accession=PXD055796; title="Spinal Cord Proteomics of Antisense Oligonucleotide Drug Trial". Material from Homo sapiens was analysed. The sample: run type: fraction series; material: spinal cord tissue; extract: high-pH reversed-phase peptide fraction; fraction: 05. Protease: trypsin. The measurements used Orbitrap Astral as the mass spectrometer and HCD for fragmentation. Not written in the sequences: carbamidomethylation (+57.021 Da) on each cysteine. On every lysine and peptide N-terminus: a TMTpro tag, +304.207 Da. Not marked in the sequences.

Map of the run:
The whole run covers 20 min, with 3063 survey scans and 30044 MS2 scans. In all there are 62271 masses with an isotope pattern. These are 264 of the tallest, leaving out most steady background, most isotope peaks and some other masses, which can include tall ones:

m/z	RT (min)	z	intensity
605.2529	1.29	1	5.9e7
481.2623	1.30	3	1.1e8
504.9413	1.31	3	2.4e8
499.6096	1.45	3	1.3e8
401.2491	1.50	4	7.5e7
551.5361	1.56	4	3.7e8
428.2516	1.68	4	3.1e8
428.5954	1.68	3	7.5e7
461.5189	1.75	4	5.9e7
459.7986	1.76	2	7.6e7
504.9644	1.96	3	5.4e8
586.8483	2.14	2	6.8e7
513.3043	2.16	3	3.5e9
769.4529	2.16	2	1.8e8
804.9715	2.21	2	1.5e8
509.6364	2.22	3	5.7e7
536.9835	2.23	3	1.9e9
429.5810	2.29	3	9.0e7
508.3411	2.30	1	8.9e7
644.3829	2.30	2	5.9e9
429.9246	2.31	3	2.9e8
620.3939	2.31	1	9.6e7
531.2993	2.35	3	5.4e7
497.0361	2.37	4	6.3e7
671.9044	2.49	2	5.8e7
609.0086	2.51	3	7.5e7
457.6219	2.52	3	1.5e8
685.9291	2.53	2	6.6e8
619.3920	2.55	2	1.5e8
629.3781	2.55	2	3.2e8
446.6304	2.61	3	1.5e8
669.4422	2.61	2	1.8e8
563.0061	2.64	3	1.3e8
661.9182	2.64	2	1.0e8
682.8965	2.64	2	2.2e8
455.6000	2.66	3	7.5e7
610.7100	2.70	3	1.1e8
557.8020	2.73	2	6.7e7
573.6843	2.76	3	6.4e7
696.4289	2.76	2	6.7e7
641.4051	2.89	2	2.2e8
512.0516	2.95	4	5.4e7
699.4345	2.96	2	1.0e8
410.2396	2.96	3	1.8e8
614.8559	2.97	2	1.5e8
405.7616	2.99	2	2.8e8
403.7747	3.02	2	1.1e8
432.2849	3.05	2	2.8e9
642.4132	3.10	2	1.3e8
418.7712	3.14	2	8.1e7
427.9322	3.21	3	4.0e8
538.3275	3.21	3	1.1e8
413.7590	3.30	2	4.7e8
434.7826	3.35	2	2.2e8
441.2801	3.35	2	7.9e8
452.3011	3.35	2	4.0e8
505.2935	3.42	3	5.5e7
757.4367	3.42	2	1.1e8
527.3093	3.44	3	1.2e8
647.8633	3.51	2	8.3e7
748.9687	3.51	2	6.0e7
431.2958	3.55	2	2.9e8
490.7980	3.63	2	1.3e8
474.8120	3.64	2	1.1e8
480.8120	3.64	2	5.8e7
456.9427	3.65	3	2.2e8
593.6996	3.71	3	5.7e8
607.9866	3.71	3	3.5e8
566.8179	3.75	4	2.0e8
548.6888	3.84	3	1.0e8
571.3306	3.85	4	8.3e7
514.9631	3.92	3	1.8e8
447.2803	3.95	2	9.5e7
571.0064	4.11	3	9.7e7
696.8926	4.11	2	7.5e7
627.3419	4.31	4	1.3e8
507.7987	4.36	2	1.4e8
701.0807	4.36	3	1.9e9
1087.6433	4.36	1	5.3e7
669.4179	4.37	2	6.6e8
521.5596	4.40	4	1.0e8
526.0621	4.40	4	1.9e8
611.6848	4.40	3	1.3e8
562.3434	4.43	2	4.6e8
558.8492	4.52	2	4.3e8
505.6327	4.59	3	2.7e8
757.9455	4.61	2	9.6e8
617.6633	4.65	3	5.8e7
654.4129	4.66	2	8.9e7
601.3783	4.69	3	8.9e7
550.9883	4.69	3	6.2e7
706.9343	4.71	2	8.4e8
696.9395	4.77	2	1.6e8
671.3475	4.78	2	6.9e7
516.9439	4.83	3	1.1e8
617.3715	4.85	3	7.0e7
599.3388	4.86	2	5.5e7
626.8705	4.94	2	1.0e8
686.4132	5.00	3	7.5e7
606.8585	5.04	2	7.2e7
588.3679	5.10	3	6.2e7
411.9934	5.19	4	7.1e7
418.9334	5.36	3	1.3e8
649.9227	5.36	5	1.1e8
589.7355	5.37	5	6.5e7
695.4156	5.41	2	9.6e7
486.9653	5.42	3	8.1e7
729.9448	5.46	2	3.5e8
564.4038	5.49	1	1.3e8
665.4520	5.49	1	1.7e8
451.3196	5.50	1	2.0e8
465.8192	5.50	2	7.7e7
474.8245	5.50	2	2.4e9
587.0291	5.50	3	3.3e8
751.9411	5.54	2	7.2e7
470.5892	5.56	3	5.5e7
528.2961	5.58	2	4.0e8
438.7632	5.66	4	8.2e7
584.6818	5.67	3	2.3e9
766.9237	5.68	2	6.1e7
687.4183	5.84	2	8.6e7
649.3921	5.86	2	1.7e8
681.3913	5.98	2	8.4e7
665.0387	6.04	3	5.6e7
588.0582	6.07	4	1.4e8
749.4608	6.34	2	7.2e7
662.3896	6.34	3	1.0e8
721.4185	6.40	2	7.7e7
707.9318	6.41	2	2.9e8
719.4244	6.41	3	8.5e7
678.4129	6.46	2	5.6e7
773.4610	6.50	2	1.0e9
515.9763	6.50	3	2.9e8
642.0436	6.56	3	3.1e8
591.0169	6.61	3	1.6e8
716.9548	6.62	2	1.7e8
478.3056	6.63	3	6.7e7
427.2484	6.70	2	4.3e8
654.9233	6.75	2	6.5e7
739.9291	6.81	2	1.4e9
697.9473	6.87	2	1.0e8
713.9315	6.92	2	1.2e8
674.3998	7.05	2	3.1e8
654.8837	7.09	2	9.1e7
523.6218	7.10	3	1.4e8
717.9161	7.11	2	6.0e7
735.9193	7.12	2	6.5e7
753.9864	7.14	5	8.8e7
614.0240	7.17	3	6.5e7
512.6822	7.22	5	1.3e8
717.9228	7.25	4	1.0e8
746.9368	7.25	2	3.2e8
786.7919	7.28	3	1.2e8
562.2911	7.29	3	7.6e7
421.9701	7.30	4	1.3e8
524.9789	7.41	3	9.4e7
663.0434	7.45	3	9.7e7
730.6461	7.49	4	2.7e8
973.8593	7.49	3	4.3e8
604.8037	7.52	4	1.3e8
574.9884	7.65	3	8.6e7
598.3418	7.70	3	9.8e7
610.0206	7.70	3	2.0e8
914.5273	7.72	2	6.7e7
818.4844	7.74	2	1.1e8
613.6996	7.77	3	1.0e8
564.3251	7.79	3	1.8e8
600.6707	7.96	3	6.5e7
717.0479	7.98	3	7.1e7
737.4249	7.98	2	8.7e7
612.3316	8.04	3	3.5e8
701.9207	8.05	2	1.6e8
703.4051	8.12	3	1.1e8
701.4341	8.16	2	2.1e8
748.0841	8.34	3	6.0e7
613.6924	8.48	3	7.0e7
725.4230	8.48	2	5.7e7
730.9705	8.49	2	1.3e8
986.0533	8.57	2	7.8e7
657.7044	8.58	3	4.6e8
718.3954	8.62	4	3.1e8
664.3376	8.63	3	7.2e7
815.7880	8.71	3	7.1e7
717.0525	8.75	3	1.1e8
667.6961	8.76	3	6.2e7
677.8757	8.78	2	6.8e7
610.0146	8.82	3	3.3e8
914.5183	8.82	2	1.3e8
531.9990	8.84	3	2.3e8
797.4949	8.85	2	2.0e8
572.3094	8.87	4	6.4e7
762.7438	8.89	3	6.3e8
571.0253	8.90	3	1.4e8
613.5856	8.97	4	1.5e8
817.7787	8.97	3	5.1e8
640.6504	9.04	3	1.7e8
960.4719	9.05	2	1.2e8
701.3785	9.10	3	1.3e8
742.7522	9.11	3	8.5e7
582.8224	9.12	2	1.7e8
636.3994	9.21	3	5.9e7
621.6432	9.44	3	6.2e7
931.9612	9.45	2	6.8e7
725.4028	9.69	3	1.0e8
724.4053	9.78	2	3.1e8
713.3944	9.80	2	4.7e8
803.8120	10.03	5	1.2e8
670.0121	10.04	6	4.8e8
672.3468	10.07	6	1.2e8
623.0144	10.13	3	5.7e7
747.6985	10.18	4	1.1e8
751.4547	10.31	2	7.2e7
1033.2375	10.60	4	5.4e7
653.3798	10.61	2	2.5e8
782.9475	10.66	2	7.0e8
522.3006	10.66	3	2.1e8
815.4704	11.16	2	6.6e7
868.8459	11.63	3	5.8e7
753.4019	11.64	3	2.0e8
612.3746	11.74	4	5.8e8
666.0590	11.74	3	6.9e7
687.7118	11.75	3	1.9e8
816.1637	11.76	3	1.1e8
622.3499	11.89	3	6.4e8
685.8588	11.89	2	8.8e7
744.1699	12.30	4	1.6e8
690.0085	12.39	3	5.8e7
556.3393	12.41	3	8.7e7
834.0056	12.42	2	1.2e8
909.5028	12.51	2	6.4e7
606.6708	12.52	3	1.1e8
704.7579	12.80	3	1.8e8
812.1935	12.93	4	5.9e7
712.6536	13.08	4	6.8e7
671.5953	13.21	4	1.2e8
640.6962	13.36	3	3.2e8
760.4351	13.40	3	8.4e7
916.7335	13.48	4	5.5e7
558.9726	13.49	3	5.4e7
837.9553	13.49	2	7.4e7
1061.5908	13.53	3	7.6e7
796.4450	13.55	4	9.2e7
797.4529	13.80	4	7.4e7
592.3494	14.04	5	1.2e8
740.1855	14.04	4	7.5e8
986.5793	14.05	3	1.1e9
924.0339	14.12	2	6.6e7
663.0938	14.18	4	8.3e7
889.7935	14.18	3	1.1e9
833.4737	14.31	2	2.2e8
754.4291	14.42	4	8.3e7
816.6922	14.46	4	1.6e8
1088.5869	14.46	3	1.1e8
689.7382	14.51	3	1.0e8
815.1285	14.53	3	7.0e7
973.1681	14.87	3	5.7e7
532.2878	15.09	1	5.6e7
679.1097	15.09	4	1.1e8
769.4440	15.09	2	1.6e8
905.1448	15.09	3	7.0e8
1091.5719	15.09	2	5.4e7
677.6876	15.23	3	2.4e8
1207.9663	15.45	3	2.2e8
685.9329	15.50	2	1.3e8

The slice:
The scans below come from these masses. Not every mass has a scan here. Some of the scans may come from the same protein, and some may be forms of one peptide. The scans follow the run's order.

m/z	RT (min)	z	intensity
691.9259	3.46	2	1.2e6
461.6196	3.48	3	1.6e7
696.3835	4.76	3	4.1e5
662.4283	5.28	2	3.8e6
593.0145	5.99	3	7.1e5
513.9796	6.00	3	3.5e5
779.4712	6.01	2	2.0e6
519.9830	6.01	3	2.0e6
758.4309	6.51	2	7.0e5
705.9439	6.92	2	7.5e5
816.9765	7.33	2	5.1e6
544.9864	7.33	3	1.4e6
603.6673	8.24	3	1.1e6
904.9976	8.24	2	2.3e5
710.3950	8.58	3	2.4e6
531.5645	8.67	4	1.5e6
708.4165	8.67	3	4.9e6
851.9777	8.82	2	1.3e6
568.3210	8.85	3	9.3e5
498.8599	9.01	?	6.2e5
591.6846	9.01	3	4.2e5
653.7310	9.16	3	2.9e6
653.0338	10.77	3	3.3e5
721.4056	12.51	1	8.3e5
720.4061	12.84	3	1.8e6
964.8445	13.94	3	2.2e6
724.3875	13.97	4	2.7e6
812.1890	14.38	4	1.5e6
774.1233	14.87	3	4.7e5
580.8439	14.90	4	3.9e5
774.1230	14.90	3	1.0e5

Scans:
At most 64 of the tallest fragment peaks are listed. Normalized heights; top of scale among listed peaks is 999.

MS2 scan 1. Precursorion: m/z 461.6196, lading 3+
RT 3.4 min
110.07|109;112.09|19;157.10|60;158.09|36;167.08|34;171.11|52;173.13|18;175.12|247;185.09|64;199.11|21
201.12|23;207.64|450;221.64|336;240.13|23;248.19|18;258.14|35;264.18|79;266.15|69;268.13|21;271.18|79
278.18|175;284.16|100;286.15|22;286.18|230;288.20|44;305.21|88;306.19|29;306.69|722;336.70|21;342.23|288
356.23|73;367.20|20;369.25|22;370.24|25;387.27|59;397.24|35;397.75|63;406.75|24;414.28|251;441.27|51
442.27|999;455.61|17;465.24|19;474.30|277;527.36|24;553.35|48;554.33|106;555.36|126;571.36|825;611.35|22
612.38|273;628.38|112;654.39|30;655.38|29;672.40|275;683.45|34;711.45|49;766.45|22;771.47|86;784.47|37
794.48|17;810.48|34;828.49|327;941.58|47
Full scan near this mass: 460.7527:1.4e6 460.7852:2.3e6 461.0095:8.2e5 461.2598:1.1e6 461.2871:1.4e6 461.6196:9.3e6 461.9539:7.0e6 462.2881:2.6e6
Likeliest peptide: HLGVTPSVIR
Assignment confidence: 99%
Source protein: Tripeptidyl-peptidase 1 (TPP1, O14773)
Assigned peaks: y1 175.12; y2 288.20; y3 387.27; y4 474.30; y5 571.36; y5 2+ 286.18; y6 672.40; y6 2+ 336.70; y7 771.47; y8 828.49; y9 941.58; b1 442.27; b1 2+ 221.64; b2 555.36; b2 2+ 278.18; b3 612.38; b3 2+ 306.69; b4 711.45; b4 2+ 356.23; b5 2+ 406.75; y1-NH3 158.09; y2-NH3 271.18; y3-NH3 370.24; y5-H2O 553.35; y5-NH3 554.33; y6-H2O 654.39; y6-NH3 655.38; y8-H2O 810.48; b5-H2O 794.48; b5-H2O 2+ 397.75; a1 414.28; a2 527.36; a4 683.45; prec-H2O 3+ 455.61; internal GV 157.10; internal PS-H2O 167.08; internal LG 171.11; internal VT-CO 173.13; internal PS 185.09; internal TP 199.11; internal VT 201.12; internal GVT-H2O 240.13; internal GVT 258.14; internal PSV-H2O 266.15; internal PSV 284.16; internal PSVI 397.24; imm(H) 110.07; imm(R-NH3) 112.09; intact tag 305.21

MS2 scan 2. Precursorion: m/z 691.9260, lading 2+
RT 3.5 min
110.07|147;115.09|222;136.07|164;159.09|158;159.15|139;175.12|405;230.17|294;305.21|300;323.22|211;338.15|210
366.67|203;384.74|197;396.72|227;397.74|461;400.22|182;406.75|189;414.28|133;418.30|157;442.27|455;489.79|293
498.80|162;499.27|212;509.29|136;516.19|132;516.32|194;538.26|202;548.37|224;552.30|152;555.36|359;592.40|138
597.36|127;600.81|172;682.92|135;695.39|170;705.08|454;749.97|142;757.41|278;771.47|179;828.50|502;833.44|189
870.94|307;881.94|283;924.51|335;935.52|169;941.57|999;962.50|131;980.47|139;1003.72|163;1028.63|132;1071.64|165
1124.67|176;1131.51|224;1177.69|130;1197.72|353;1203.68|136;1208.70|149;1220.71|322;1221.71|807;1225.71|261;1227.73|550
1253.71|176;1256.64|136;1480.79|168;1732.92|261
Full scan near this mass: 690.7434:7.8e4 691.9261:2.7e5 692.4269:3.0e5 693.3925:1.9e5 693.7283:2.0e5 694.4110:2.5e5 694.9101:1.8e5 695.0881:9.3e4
Same neutral mass as scan 1, in a different charge state and at about the same time. Shared peaks include that scan's b1, b2, b5 2+, y1, y7, y8 and y9.
Likeliest peptide: HLGVTPSVIR
Assignment confidence: 98%
Source protein: Tripeptidyl-peptidase 1 (TPP1, O14773)
Assigned peaks: y1 175.12; y7 771.47; y8 828.50; y9 941.57; b1 442.27; b2 555.36; b5 2+ 406.75; b7 2+ 498.80; b5-H2O 2+ 397.74; b7-H2O 2+ 489.79; a1 414.28; prec-H2O 2+ 682.92; imm(H) 110.07; intact tag 305.21

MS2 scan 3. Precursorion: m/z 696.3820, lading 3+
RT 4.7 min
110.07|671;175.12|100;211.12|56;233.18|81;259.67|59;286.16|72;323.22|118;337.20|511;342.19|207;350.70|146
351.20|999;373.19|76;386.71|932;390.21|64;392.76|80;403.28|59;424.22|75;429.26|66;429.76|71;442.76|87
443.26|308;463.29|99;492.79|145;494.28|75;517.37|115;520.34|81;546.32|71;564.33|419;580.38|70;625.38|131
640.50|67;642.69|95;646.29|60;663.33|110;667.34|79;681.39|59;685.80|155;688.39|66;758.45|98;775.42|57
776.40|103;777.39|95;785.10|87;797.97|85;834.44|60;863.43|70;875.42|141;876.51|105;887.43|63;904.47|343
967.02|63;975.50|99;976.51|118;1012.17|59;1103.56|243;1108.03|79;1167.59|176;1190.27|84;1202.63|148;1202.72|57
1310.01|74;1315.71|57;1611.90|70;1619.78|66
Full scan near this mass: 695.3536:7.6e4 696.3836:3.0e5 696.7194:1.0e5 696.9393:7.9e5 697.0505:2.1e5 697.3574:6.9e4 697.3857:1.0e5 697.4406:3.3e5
Likeliest peptide: SATHALVQAQLICSGAR
Assignment confidence: 99%
Source protein: Peroxisomal acyl-coenzyme A oxidase 2 (ACOX2, Q99424)
Assigned peaks: y1 175.12; y4 390.21; y6 663.33; y7 776.40; y8 904.47; y9 975.50; y10 1103.56; y11 1202.63; y12 1315.71; b2 463.29; b3 564.33; b4 2+ 351.20; b5 2+ 386.71; b6 2+ 443.26; b7 2+ 492.79; y3-NH3 286.16; y4-NH3 373.19; y6-NH3 646.29; y8-NH3 887.43; b3-H2O 546.32; b4-H2O 2+ 342.19; imm(H) 110.07; y9 isotope 976.51

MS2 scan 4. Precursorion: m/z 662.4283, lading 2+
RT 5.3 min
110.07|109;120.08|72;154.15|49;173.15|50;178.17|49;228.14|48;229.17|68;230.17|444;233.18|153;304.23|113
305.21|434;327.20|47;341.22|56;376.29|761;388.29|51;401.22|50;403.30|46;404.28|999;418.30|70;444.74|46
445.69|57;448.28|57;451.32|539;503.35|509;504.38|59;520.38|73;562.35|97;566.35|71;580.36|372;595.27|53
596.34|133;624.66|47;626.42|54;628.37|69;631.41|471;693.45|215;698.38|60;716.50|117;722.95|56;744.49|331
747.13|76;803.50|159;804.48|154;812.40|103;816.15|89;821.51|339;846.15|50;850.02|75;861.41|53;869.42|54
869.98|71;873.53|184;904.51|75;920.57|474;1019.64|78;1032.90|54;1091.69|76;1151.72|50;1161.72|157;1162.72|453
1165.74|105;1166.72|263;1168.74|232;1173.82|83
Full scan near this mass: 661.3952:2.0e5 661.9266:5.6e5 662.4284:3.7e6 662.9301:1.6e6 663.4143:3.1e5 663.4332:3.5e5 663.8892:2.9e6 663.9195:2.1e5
Likeliest peptide: unassigned

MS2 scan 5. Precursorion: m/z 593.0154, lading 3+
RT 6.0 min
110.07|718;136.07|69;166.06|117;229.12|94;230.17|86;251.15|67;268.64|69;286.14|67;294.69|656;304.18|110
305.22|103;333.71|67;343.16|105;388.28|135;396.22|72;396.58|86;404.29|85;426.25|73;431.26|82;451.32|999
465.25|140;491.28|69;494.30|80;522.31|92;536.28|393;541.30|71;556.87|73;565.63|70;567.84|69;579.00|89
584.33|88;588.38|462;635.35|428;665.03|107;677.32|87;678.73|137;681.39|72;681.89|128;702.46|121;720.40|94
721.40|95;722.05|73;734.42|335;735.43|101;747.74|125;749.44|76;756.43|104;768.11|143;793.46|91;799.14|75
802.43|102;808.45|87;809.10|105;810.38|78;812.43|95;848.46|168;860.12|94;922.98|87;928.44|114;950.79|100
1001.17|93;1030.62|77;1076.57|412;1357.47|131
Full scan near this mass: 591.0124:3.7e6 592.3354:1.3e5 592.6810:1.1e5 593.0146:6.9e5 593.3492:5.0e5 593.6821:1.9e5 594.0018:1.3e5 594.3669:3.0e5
Likeliest peptide: CAVVGGLDIHK
Assignment confidence: 99%
Source protein: Calcineurin subunit B type 1 (PPP3R1, P63098)
Assigned peaks: y1 451.32; y2 588.38; y2 2+ 294.69; y7 2+ 522.31; b1 465.25; b2 536.28; b3 635.35; b4 734.42; b6 848.46; b8 1076.57; internal LD 229.12; internal IH 251.15; internal GLD 286.14; internal GGLD 343.16; imm(H) 110.07; intact tag 305.22

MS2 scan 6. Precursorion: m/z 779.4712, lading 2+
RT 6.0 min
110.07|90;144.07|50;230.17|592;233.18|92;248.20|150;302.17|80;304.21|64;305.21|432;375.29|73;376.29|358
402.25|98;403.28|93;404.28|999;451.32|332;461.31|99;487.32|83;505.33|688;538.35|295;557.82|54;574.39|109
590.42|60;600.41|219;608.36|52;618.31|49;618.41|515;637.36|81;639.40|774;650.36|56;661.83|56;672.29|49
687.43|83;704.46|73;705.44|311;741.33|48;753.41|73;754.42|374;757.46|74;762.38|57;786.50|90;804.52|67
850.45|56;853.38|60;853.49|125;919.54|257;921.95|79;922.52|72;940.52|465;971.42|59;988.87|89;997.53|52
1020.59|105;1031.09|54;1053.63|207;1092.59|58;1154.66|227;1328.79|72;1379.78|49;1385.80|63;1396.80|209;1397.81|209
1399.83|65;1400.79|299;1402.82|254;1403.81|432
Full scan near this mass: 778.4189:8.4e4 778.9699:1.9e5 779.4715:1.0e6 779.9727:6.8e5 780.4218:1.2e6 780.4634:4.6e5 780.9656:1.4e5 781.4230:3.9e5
Likeliest peptide: VTISVDTSK
Assignment confidence: 99%
Source protein: Immunoglobulin heavy variable 4-31 (IGHV4-31, P0DP07) (or a close relative)
Assigned peaks: y1 451.32; y2 538.35; y3 639.40; y4 754.42; y5 853.49; y6 940.52; y7 1053.63; y8 1154.66; b1 404.28; b2 505.33; b3 618.41; b4 705.44; b5 804.52; b6 919.54; b7 1020.59; y6-H2O 922.52; b2-H2O 487.32; b3-H2O 600.41; b4-H2O 687.43; b5-H2O 786.50; a1 376.29; a3 590.42; internal TIS 302.17; intact tag 305.21

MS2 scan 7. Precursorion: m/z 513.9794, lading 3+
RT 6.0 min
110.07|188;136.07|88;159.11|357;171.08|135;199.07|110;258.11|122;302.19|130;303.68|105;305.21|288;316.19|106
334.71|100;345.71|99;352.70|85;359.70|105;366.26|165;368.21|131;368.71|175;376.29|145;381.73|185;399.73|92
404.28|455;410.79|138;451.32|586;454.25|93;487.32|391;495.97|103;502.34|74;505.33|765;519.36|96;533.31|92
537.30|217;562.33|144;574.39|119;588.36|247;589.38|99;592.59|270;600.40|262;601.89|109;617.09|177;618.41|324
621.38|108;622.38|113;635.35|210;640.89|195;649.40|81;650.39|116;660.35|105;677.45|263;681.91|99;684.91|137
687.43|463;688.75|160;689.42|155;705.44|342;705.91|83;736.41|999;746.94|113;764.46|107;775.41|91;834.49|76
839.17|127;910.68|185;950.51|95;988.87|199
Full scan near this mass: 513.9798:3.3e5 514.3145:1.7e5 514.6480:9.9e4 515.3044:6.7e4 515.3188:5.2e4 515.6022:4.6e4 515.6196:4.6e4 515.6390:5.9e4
Likeliest peptide: VTISVDTS[-18.0106]K
Assignment confidence: 45%
Other contenders: VTISVDT[-18.0106]SK, probability 35%; VTISVD[-18.0106]TSK, probability 5%
Too few site-determining ions to place the modification firmly.
Source protein: Immunoglobulin heavy variable 4-31 (IGHV4-31, P0DP07) (or a close relative)
Assigned peaks under the best match: y1 451.32; y3 621.38; y4 736.41; y4 2+ 368.71; b1 404.28; b2 505.33; b3 618.41; b4 705.44; y3-H2O 2+ 302.19; y4-H2O 2+ 359.70; b2-H2O 487.32; b3-H2O 600.40; b4-H2O 687.43; a4 677.45; internal TS[-18.0106] 171.08; intact tag 305.21

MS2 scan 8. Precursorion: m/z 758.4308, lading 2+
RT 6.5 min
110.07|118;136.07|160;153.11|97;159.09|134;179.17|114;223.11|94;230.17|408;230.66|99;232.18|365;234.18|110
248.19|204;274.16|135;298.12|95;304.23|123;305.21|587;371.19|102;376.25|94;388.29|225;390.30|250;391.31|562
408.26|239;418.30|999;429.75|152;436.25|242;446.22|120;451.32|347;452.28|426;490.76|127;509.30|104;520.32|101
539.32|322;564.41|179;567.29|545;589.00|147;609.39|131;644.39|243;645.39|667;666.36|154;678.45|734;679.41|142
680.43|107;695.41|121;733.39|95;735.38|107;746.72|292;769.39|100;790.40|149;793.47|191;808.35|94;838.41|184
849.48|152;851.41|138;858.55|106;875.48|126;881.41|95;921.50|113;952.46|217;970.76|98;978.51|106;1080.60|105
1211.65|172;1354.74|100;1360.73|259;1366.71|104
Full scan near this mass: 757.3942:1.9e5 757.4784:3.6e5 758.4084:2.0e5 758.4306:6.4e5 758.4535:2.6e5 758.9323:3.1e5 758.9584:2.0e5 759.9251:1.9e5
Likeliest peptide: MMVGN[+0.9840]NLK
Assignment confidence: 99%
Source protein: Calcineurin subunit B type 1 (PPP3R1, P63098)
Assigned peaks: y1 451.32; y2 564.41; y3 678.45; y4 793.47; y7 1080.60; b1 436.25; b2 567.29; b3 666.36; b5 838.41; b6 952.46; a1 408.26; intact tag 305.21

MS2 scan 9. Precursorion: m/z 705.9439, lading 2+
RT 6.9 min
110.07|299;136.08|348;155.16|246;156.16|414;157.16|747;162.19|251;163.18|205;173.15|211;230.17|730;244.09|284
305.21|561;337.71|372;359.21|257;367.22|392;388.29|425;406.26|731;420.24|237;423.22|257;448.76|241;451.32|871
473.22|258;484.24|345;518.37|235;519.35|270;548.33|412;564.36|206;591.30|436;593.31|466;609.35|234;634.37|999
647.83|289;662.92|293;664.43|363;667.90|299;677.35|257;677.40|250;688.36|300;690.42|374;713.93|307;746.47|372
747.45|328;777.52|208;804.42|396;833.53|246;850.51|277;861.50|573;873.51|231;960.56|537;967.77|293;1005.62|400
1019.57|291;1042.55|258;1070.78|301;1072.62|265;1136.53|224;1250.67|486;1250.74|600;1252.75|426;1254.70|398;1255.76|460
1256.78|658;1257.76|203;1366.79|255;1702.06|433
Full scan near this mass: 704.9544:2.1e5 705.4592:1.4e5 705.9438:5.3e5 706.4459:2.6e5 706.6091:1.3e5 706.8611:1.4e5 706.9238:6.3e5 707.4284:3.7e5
Likeliest peptide: TLDINVK
Assignment confidence: 98%
Source protein: Dehydrogenase/reductase SDR family member 4-like 2 (DHRS4L2, Q6PKH6) (or a close relative)
Assigned peaks: y1 451.32; y3 664.43; y6 1005.62; b1 406.26; b2 519.35; b3 634.37; b4 747.45; b5 861.50; b6 960.56; intact tag 305.21

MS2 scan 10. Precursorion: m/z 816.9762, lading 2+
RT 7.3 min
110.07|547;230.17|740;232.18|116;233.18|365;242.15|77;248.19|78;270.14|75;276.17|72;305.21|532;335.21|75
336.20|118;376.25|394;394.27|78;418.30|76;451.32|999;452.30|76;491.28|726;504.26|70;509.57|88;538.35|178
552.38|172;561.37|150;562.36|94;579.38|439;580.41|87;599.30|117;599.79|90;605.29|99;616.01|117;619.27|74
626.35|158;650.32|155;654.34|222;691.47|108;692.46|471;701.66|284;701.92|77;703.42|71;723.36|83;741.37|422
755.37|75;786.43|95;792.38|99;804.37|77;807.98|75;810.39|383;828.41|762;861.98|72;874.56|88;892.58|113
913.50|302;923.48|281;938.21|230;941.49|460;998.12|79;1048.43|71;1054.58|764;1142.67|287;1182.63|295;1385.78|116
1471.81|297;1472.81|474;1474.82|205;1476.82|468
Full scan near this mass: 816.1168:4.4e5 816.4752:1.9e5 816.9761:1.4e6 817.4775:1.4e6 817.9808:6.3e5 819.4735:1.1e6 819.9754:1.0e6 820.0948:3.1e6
Likeliest peptide: ADYSSILQK
Assignment confidence: 99%
Source protein: Formin-binding protein 1 (FNBP1, Q96RU3)
Assigned peaks: y1 451.32; y2 579.38; y3 692.46; y5 892.58; y7 1142.67; b1 376.25; b2 491.28; b3 654.34; b4 741.37; b5 828.41; b6 941.49; b7 1054.58; b8 1182.63; y2-H2O 561.37; y5-H2O 874.56; b4-H2O 723.36; b5-H2O 810.39; b6-H2O 923.48; a3 626.35; a6 913.50; prec-H2O 2+ 807.98; internal LQ 242.15; intact tag 305.21

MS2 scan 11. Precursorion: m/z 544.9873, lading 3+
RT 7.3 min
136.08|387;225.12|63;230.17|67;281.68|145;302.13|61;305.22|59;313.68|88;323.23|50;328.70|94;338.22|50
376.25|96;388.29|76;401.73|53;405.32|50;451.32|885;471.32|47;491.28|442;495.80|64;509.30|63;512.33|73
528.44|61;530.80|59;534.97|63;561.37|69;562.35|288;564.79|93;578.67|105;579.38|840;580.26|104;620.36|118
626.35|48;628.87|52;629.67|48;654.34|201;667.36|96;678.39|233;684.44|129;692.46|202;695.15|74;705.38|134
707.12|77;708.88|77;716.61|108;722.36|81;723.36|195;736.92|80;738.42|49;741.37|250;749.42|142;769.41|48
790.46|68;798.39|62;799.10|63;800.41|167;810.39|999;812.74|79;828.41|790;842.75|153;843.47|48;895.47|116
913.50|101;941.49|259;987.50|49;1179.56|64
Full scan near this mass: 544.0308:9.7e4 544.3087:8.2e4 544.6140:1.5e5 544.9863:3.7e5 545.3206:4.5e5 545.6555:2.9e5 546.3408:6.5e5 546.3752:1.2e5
Same neutral mass as scan 10, in a different charge state and at about the same time. Recurring here: scan 10's b2, b3, b4, b5, b6, y1, y2 and y3.
Likeliest peptide: ADYSSILQK
Assignment confidence: 99%
Source protein: Formin-binding protein 1 (FNBP1, Q96RU3)
Assigned peaks: y1 451.32; y2 579.38; y3 692.46; b1 376.25; b2 491.28; b3 654.34; b4 741.37; b5 828.41; b6 941.49; y2-H2O 561.37; y2-NH3 562.35; y2-NH3 2+ 281.68; y3-NH3 2+ 338.22; b4-H2O 723.36; b5-H2O 810.39; a3 626.35; a5 800.41; a6 913.50; imm(Y) 136.08

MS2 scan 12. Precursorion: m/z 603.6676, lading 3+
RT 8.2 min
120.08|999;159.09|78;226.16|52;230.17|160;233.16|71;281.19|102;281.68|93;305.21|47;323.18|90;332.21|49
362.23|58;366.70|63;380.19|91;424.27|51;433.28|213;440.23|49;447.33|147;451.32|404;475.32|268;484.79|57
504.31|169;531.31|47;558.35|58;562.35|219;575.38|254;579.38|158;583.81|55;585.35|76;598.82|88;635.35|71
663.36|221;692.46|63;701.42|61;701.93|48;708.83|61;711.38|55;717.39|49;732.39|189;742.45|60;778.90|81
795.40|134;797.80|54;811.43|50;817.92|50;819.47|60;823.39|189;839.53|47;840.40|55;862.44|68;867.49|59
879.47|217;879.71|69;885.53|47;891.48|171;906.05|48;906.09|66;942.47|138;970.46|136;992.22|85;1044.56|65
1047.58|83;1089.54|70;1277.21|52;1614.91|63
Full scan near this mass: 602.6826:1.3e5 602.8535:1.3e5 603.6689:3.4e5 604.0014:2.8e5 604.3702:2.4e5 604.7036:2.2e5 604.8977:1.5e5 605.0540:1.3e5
Likeliest peptide: QTECFFLQK
Assignment confidence: 99%
Source protein: Mediator of RNA polymerase II transcription subunit 28 (MED28, Q9H204)
Assigned peaks: y1 451.32; y1 2+ 226.16; y2 579.38; y3 692.46; y4 839.53; b1 433.28; b3 663.36; b4 823.39; b5 970.46; y2-NH3 562.35; y2-NH3 2+ 281.68; a4 795.40; a5 942.47; imm(F) 120.08; intact tag 305.21

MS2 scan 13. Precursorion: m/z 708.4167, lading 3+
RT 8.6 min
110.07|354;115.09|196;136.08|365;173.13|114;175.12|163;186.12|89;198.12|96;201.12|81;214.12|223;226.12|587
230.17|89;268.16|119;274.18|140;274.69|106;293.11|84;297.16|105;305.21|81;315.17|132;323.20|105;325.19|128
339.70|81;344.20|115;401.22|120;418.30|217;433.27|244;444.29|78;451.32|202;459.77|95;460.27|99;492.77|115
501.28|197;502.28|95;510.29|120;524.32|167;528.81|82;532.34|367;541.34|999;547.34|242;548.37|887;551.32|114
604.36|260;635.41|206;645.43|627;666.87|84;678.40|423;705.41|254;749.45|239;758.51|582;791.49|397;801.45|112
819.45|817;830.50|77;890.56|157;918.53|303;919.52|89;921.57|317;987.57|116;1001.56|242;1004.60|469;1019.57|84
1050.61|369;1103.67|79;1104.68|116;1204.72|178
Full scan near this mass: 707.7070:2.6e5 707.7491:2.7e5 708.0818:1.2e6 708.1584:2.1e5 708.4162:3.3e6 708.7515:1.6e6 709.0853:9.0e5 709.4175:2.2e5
Likeliest peptide: QVLLYEPQVNSPK
Assignment confidence: 99%
Source protein: Cullin-5 (CUL5, Q93034)
Assigned peaks: y1 451.32; y2 548.37; y2 2+ 274.69; y3 635.41; y4 749.45; b1 433.27; b2 532.34; b3 645.43; b4 758.51; b5 921.57; b6 1050.61; y5-H2O 830.50; internal PQV 325.19; imm(Y) 136.08; intact tag 305.21
Apparently also in the isolation window: LEGTNVTVNVLHPGIVR, 3+, precursor 708.08. Ions: y1 175.12; y4 444.29; y5 541.34; b2 547.34; b3 604.36; y6 678.40; b4 705.41; y7 791.49; b5 819.45; y8 890.56; y9 1004.60; b7 1019.57; y10 1103.67

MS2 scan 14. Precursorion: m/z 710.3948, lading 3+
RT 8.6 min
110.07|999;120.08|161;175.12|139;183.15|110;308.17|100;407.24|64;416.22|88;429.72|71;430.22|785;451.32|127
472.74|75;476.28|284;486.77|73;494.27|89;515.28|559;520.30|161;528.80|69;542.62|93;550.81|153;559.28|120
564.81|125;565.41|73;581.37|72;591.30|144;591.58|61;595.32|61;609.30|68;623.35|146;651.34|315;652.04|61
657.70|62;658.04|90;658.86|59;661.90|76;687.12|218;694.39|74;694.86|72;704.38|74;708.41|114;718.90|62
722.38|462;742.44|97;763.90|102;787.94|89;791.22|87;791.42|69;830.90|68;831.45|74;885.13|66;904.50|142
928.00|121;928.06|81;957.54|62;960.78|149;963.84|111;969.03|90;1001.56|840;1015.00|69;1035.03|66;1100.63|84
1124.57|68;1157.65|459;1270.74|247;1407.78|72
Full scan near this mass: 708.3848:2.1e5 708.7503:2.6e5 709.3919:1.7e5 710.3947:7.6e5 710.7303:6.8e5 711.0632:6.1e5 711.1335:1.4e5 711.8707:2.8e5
Likeliest peptide: TNMAHLGVPIVTDSTLR
Assignment confidence: 99%
Source protein: Syntaxin-binding protein 1 (STXBP1, P61764)
Assigned peaks: y1 175.12; y4 476.28; y5 591.30; y7 791.42; y8 904.50; y9 1001.56; y10 1100.63; y11 1157.65; y12 1270.74; y13 1407.78; b2 520.30; b3 651.34; b4 722.38; b5 2+ 430.22; b7 2+ 515.28; b8 2+ 564.81; b4-H2O 704.38; b16-H2O 2+ 969.03; a3 623.35; a4 694.39; internal HLG 308.17; internal HLGV 407.24; imm(H) 110.07

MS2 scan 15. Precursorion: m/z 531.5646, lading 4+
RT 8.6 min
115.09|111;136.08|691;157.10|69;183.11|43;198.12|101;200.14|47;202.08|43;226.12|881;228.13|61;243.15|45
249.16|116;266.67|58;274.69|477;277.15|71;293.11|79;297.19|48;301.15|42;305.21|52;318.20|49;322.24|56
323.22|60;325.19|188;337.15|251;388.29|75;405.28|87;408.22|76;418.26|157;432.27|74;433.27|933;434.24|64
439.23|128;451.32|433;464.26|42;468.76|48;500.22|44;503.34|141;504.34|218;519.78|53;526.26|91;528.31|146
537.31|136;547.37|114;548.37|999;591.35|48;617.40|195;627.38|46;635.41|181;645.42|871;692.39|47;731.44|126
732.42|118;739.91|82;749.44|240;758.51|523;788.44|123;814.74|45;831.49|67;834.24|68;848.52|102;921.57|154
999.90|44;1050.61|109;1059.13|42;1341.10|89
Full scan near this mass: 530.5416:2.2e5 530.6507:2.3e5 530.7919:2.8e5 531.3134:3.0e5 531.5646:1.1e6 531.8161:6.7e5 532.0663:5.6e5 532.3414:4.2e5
The same neutral mass as scan 13, at another charge and at about the same time. The peaks in common include that scan's b4, b5, b6, y1, y2, y2 2+, y3 and y4.
Likeliest peptide: QVLLYEPQVNSPK
Assignment confidence: 99%
Source protein: Cullin-5 (CUL5, Q93034)
Assigned peaks: y1 451.32; y2 548.37; y2 2+ 274.69; y3 635.41; y3 2+ 318.20; y4 749.44; y5 848.52; y7 2+ 537.31; y10 2+ 739.91; b1 433.27; b3 645.42; b4 758.51; b5 921.57; b6 1050.61; y4-H2O 731.44; y4-NH3 732.42; y5-NH3 831.49; y7-H2O 2+ 528.31; a1 405.28; a2 504.34; internal PQ-CO 198.12; internal QV-CO 200.14; internal NS 202.08; internal PQ 226.12; internal QV 228.13; internal LY-CO 249.16; internal LY 277.15; internal YE 293.11; internal VNS 301.15; internal PQV 325.19; internal PQVN 439.23; internal PQVNS 526.26; imm(Y) 136.08; intact tag 305.21

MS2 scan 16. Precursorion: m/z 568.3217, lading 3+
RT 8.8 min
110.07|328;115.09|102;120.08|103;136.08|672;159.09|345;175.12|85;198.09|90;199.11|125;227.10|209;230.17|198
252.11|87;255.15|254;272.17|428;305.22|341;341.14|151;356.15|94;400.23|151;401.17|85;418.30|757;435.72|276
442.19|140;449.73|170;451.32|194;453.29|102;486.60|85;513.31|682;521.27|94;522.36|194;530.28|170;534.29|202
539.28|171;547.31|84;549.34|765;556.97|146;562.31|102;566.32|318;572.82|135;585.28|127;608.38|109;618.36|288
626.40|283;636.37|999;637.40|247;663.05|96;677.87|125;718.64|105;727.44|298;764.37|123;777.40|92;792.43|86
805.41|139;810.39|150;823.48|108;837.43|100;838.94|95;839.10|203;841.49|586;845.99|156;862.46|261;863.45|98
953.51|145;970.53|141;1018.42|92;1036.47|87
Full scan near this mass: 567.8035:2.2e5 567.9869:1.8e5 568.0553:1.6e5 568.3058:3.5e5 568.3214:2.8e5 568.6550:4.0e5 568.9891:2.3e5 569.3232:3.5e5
Likeliest peptide: LMSPENTLLQPR
Assignment confidence: 99%
Source protein: DEP domain-containing mTOR-interacting protein (DEPTOR, Q8TB45)
Assigned peaks: y1 175.12; y2 272.17; y3 400.23; y4 513.31; y5 626.40; y6 727.44; y7 841.49; y8 970.53; y9 2+ 534.29; b1 418.30; b2 549.34; b3 636.37; b5 862.46; y2-NH3 255.15; y7-H2O 823.48; y8-NH3 953.51; b3-H2O 618.36; a3 608.38; prec-H2O 3+ 562.31; internal PE-CO 199.11; internal PE 227.10; internal PEN 341.14; internal PENT 442.19; intact tag 305.22

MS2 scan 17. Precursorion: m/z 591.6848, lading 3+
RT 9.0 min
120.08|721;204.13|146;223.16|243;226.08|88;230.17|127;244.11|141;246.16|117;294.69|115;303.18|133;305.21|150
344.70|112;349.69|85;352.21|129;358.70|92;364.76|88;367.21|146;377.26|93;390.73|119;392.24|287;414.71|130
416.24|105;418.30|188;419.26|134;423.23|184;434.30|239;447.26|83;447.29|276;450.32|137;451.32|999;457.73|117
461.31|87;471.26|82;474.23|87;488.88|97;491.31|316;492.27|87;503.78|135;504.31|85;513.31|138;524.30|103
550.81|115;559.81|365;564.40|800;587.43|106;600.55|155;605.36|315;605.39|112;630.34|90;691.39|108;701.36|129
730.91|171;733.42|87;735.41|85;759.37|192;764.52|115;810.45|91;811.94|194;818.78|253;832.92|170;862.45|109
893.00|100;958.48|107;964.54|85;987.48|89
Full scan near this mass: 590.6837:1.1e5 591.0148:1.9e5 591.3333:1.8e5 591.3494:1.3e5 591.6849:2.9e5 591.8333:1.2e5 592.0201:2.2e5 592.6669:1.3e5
Likeliest peptide: SVNQEFSLIK
Assignment confidence: 99%
Source protein: Cullin-5 (CUL5, Q93034)
Assigned peaks: y1 451.32; y2 564.40; y4 764.52; b1 392.24; b2 491.31; b3 605.36; b4 733.42; b5 862.45; y1-NH3 434.30; y5-H2O 2+ 447.29; imm(F) 120.08; intact tag 305.21

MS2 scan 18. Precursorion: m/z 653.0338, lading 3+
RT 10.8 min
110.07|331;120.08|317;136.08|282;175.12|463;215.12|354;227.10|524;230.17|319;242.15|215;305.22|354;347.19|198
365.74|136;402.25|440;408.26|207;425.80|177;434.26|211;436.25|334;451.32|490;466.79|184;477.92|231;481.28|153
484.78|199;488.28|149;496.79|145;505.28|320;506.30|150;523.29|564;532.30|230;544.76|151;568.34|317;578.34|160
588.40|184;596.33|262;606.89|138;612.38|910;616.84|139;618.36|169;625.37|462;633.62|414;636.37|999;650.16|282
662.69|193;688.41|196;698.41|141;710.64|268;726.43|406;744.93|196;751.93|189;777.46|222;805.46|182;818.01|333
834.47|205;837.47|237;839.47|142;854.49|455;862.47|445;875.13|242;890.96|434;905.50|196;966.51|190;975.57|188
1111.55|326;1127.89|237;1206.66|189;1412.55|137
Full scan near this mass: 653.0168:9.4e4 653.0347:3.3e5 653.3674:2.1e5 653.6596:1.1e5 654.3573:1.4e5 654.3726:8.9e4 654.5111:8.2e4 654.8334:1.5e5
Likeliest peptide: MSLPELQQNPLVQR
Assignment confidence: 99%
Source protein: Calcineurin subunit B type 1 (PPP3R1, P63098)
Assigned peaks: y1 175.12; y3 402.25; y5 612.38; y6 726.43; y7 854.49; b1 436.25; b2 523.29; b3 636.37; b5 862.47; y7-NH3 837.47; y10-H2O 1206.66; b2-H2O 505.28; b3-H2O 618.36; a1 408.26; a5 834.47; intact tag 305.22

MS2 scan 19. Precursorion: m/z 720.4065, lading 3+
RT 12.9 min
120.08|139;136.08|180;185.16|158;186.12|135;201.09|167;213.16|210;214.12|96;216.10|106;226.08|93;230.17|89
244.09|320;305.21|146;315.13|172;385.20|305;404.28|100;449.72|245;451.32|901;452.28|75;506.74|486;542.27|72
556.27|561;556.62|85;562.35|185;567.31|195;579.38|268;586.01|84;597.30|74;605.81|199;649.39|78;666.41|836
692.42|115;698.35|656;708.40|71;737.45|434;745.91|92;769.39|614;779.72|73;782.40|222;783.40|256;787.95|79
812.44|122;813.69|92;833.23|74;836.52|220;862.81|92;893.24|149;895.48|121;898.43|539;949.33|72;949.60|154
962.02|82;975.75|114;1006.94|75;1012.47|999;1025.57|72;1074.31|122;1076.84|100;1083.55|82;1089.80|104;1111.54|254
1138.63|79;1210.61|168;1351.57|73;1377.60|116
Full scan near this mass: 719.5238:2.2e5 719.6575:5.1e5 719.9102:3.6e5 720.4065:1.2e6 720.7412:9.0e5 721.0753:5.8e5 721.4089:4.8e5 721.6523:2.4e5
Likeliest peptide: FDMAENVVIVASQK
Assignment confidence: 99%
Source protein: E3 ubiquitin-protein ligase HUWE1 (HUWE1, Q7Z6Z7)
Assigned peaks: y1 451.32; y2 579.38; y3 666.41; y4 737.45; y5 836.52; y6 949.60; b1 452.28; b2 567.31; b3 698.35; b4 769.39; b5 898.43; b6 1012.47; b7 1111.54; b8 1210.61; y2-NH3 562.35; y3-NH3 649.39; y12-H2O 2+ 787.95; internal VI-CO 185.16; internal AE 201.09; internal VI 213.16; internal SQ 216.10; internal EN-H2O 226.08; internal EN 244.09; internal AEN 315.13; imm(F) 120.08; intact tag 305.21

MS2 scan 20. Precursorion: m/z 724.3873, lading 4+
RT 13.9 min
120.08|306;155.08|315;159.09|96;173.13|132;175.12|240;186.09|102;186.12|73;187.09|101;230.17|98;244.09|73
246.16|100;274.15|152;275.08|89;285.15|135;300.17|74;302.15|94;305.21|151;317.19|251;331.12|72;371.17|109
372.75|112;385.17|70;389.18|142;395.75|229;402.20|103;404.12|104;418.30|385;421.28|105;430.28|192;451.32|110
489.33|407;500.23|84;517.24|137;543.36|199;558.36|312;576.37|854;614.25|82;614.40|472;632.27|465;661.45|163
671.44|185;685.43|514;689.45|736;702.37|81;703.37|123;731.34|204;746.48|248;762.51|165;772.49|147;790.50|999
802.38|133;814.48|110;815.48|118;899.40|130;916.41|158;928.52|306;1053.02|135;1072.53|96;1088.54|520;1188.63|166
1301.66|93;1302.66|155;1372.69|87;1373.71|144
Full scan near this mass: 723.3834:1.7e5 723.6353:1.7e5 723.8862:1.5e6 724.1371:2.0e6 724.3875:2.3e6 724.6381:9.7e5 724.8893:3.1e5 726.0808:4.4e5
Likeliest peptide: LASLTPGFSGADVANVCNEAALIAAR with an M+2 precursor
Assignment confidence: 99%
Source protein: Mitochondrial inner membrane m-AAA protease component AFG3L2 (AFG3L2, Q9Y4W6)
Assigned peaks: y1 175.12; y2 246.16; y3 317.19; y4 430.28; y5 543.36; y6 614.40; y7 685.43; y8 814.48; y9 928.52; y10 1088.54; y12 1301.66; y13 1372.69; b1 418.30; b2 489.33; b3 576.37; b4 689.45; b5 790.50; y3-NH3 300.17; b3-H2O 558.36; b4-H2O 671.44; b5-H2O 772.49; a4 661.45; a5 762.51; internal PG 155.08; internal AN 186.09; internal NE 244.09; internal CN 275.08; internal VAN 285.15; internal PGF 302.15; internal SGAD 331.12; internal PGFS 389.18; internal CNE 404.12; internal PGFSGA 517.24; imm(F) 120.08; intact tag 305.21; y8 isotope 815.48; y12 isotope 1302.66; y13 isotope 1373.71

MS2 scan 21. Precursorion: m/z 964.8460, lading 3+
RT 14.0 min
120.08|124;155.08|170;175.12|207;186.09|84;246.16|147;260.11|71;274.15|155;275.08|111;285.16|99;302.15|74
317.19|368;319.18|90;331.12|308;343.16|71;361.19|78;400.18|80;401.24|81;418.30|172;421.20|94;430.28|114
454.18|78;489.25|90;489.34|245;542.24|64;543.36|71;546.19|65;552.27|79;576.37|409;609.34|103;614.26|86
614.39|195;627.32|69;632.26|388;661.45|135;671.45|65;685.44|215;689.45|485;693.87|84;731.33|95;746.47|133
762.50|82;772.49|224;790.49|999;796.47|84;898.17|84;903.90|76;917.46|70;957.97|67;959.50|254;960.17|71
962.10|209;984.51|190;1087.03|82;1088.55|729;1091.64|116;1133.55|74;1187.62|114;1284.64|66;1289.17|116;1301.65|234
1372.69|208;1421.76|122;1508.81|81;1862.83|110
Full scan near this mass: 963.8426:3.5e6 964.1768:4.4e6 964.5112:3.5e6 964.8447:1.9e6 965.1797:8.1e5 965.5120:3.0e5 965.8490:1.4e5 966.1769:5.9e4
Likeliest peptide: LASLTPGFSGADVANVCNEAALIAAR
Assignment confidence: 99%
Source protein: Mitochondrial inner membrane m-AAA protease component AFG3L2 (AFG3L2, Q9Y4W6)
Assigned peaks: y1 175.12; y2 246.16; y3 317.19; y4 430.28; y5 543.36; y6 614.39; y7 685.44; y10 1088.55; y11 1187.62; y12 1301.65; y13 1372.69; b1 418.30; b2 489.34; b3 576.37; b4 689.45; b5 790.49; b8 1091.64; b12 1421.76; y8-H2O 796.47; y12-NH3 1284.64; b4-H2O 671.45; b5-H2O 772.49; a4 661.45; a5 762.50; internal PG 155.08; internal AN 186.09; internal VC 260.11; internal CN 275.08; internal VAN 285.16; internal PGF 302.15; internal SGAD 331.12; internal GADV 343.16; internal DVAN 400.18; imm(F) 120.08

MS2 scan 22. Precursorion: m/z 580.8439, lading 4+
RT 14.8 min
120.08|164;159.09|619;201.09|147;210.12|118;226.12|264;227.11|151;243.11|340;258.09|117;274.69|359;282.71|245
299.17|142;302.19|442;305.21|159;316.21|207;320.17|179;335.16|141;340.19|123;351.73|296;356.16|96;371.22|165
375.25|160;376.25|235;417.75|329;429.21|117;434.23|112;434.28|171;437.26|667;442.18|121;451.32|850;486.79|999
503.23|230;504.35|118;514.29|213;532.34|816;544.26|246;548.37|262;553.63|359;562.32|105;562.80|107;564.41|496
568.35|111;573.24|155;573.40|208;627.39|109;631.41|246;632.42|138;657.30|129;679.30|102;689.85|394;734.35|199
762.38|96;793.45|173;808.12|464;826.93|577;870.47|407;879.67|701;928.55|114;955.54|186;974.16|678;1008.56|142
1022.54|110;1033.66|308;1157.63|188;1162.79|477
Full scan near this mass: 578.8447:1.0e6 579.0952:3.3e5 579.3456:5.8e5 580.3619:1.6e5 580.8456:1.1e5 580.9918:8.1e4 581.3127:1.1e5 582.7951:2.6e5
Likeliest peptide: QVVNQVWEAADVLIK
Assignment confidence: 90%
Source protein: E3 ubiquitin-protein ligase HUWE1 (HUWE1, Q7Z6Z7)
Assigned peaks: y1 451.32; y2 564.41; y2 2+ 282.71; y7 1033.66; b2 532.34; b3 631.41; b6-NH3 955.54; a2 504.35; imm(W) 159.09; intact tag 305.21

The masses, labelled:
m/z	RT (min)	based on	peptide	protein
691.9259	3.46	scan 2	HLGVTPSVIR	TPP1
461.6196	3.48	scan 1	HLGVTPSVIR	TPP1
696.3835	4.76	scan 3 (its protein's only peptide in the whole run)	SATHALVQAQLICSGAR	ACOX2 (rests on one peptide)
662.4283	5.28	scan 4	unknown	-
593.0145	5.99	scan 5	CAVVGGLDIHK	PPP3R1
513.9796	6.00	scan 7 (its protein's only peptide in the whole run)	VTISVDTS[-18.0106]K (site uncertain)	IGHV4-31 (or a close relative) (rests on one peptide)
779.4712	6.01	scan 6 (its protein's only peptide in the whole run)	VTISVDTSK	IGHV4-31 (or a close relative) (rests on one peptide)
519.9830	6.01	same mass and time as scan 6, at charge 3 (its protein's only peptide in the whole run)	VTISVDTSK	IGHV4-31 (or a close relative) (rests on one peptide)
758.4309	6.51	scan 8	MMVGN[+0.9840]NLK	PPP3R1
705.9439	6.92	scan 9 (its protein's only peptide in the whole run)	TLDINVK	DHRS4L2 (or a close relative) (rests on one peptide)
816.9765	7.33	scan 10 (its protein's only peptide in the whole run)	ADYSSILQK	FNBP1 (rests on one peptide)
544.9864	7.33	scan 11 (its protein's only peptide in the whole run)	ADYSSILQK	FNBP1 (rests on one peptide)
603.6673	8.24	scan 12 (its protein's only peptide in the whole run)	QTECFFLQK	MED28 (rests on one peptide)
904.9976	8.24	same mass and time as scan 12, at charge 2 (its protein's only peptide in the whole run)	QTECFFLQK	MED28 (rests on one peptide)
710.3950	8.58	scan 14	TNMAHLGVPIVTDSTLR	STXBP1
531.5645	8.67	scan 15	QVLLYEPQVNSPK	CUL5
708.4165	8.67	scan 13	QVLLYEPQVNSPK	CUL5
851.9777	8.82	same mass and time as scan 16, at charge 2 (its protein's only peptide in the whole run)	LMSPENTLLQPR	DEPTOR (rests on one peptide)
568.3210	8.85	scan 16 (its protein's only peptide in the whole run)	LMSPENTLLQPR	DEPTOR (rests on one peptide)
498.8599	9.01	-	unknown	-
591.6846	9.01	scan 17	SVNQEFSLIK	CUL5
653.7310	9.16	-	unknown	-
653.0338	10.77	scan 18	MSLPELQQNPLVQR	PPP3R1
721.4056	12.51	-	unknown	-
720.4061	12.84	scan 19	FDMAENVVIVASQK	HUWE1
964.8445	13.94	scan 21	LASLTPGFSGADVANVCNEAALIAAR	AFG3L2
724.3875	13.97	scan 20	LASLTPGFSGADVANVCNEAALIAAR with an M+2 precursor	AFG3L2
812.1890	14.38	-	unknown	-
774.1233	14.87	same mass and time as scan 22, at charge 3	QVVNQVWEAADVLIK	HUWE1
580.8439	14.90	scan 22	QVVNQVWEAADVLIK	HUWE1
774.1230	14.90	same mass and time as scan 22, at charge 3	QVVNQVWEAADVLIK	HUWE1

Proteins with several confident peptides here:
- Scans 5, 8 and 18: 3 peptides of Calcineurin subunit B type 1 (PPP3R1, P63098). These scans cover residues 44-57, 118-125 and 154-164 of its 170 residues.
- Scans 13, 15 and 17: 2 peptides of Cullin-5 (CUL5, Q93034). These scans cover residues 646-658 and 667-676 of its 780 residues.
- Scans 19 and 22: 2 peptides of E3 ubiquitin-protein ligase HUWE1 (HUWE1, Q7Z6Z7). These scans cover residues 1483-1497 and 3684-3697 of its 4374 residues.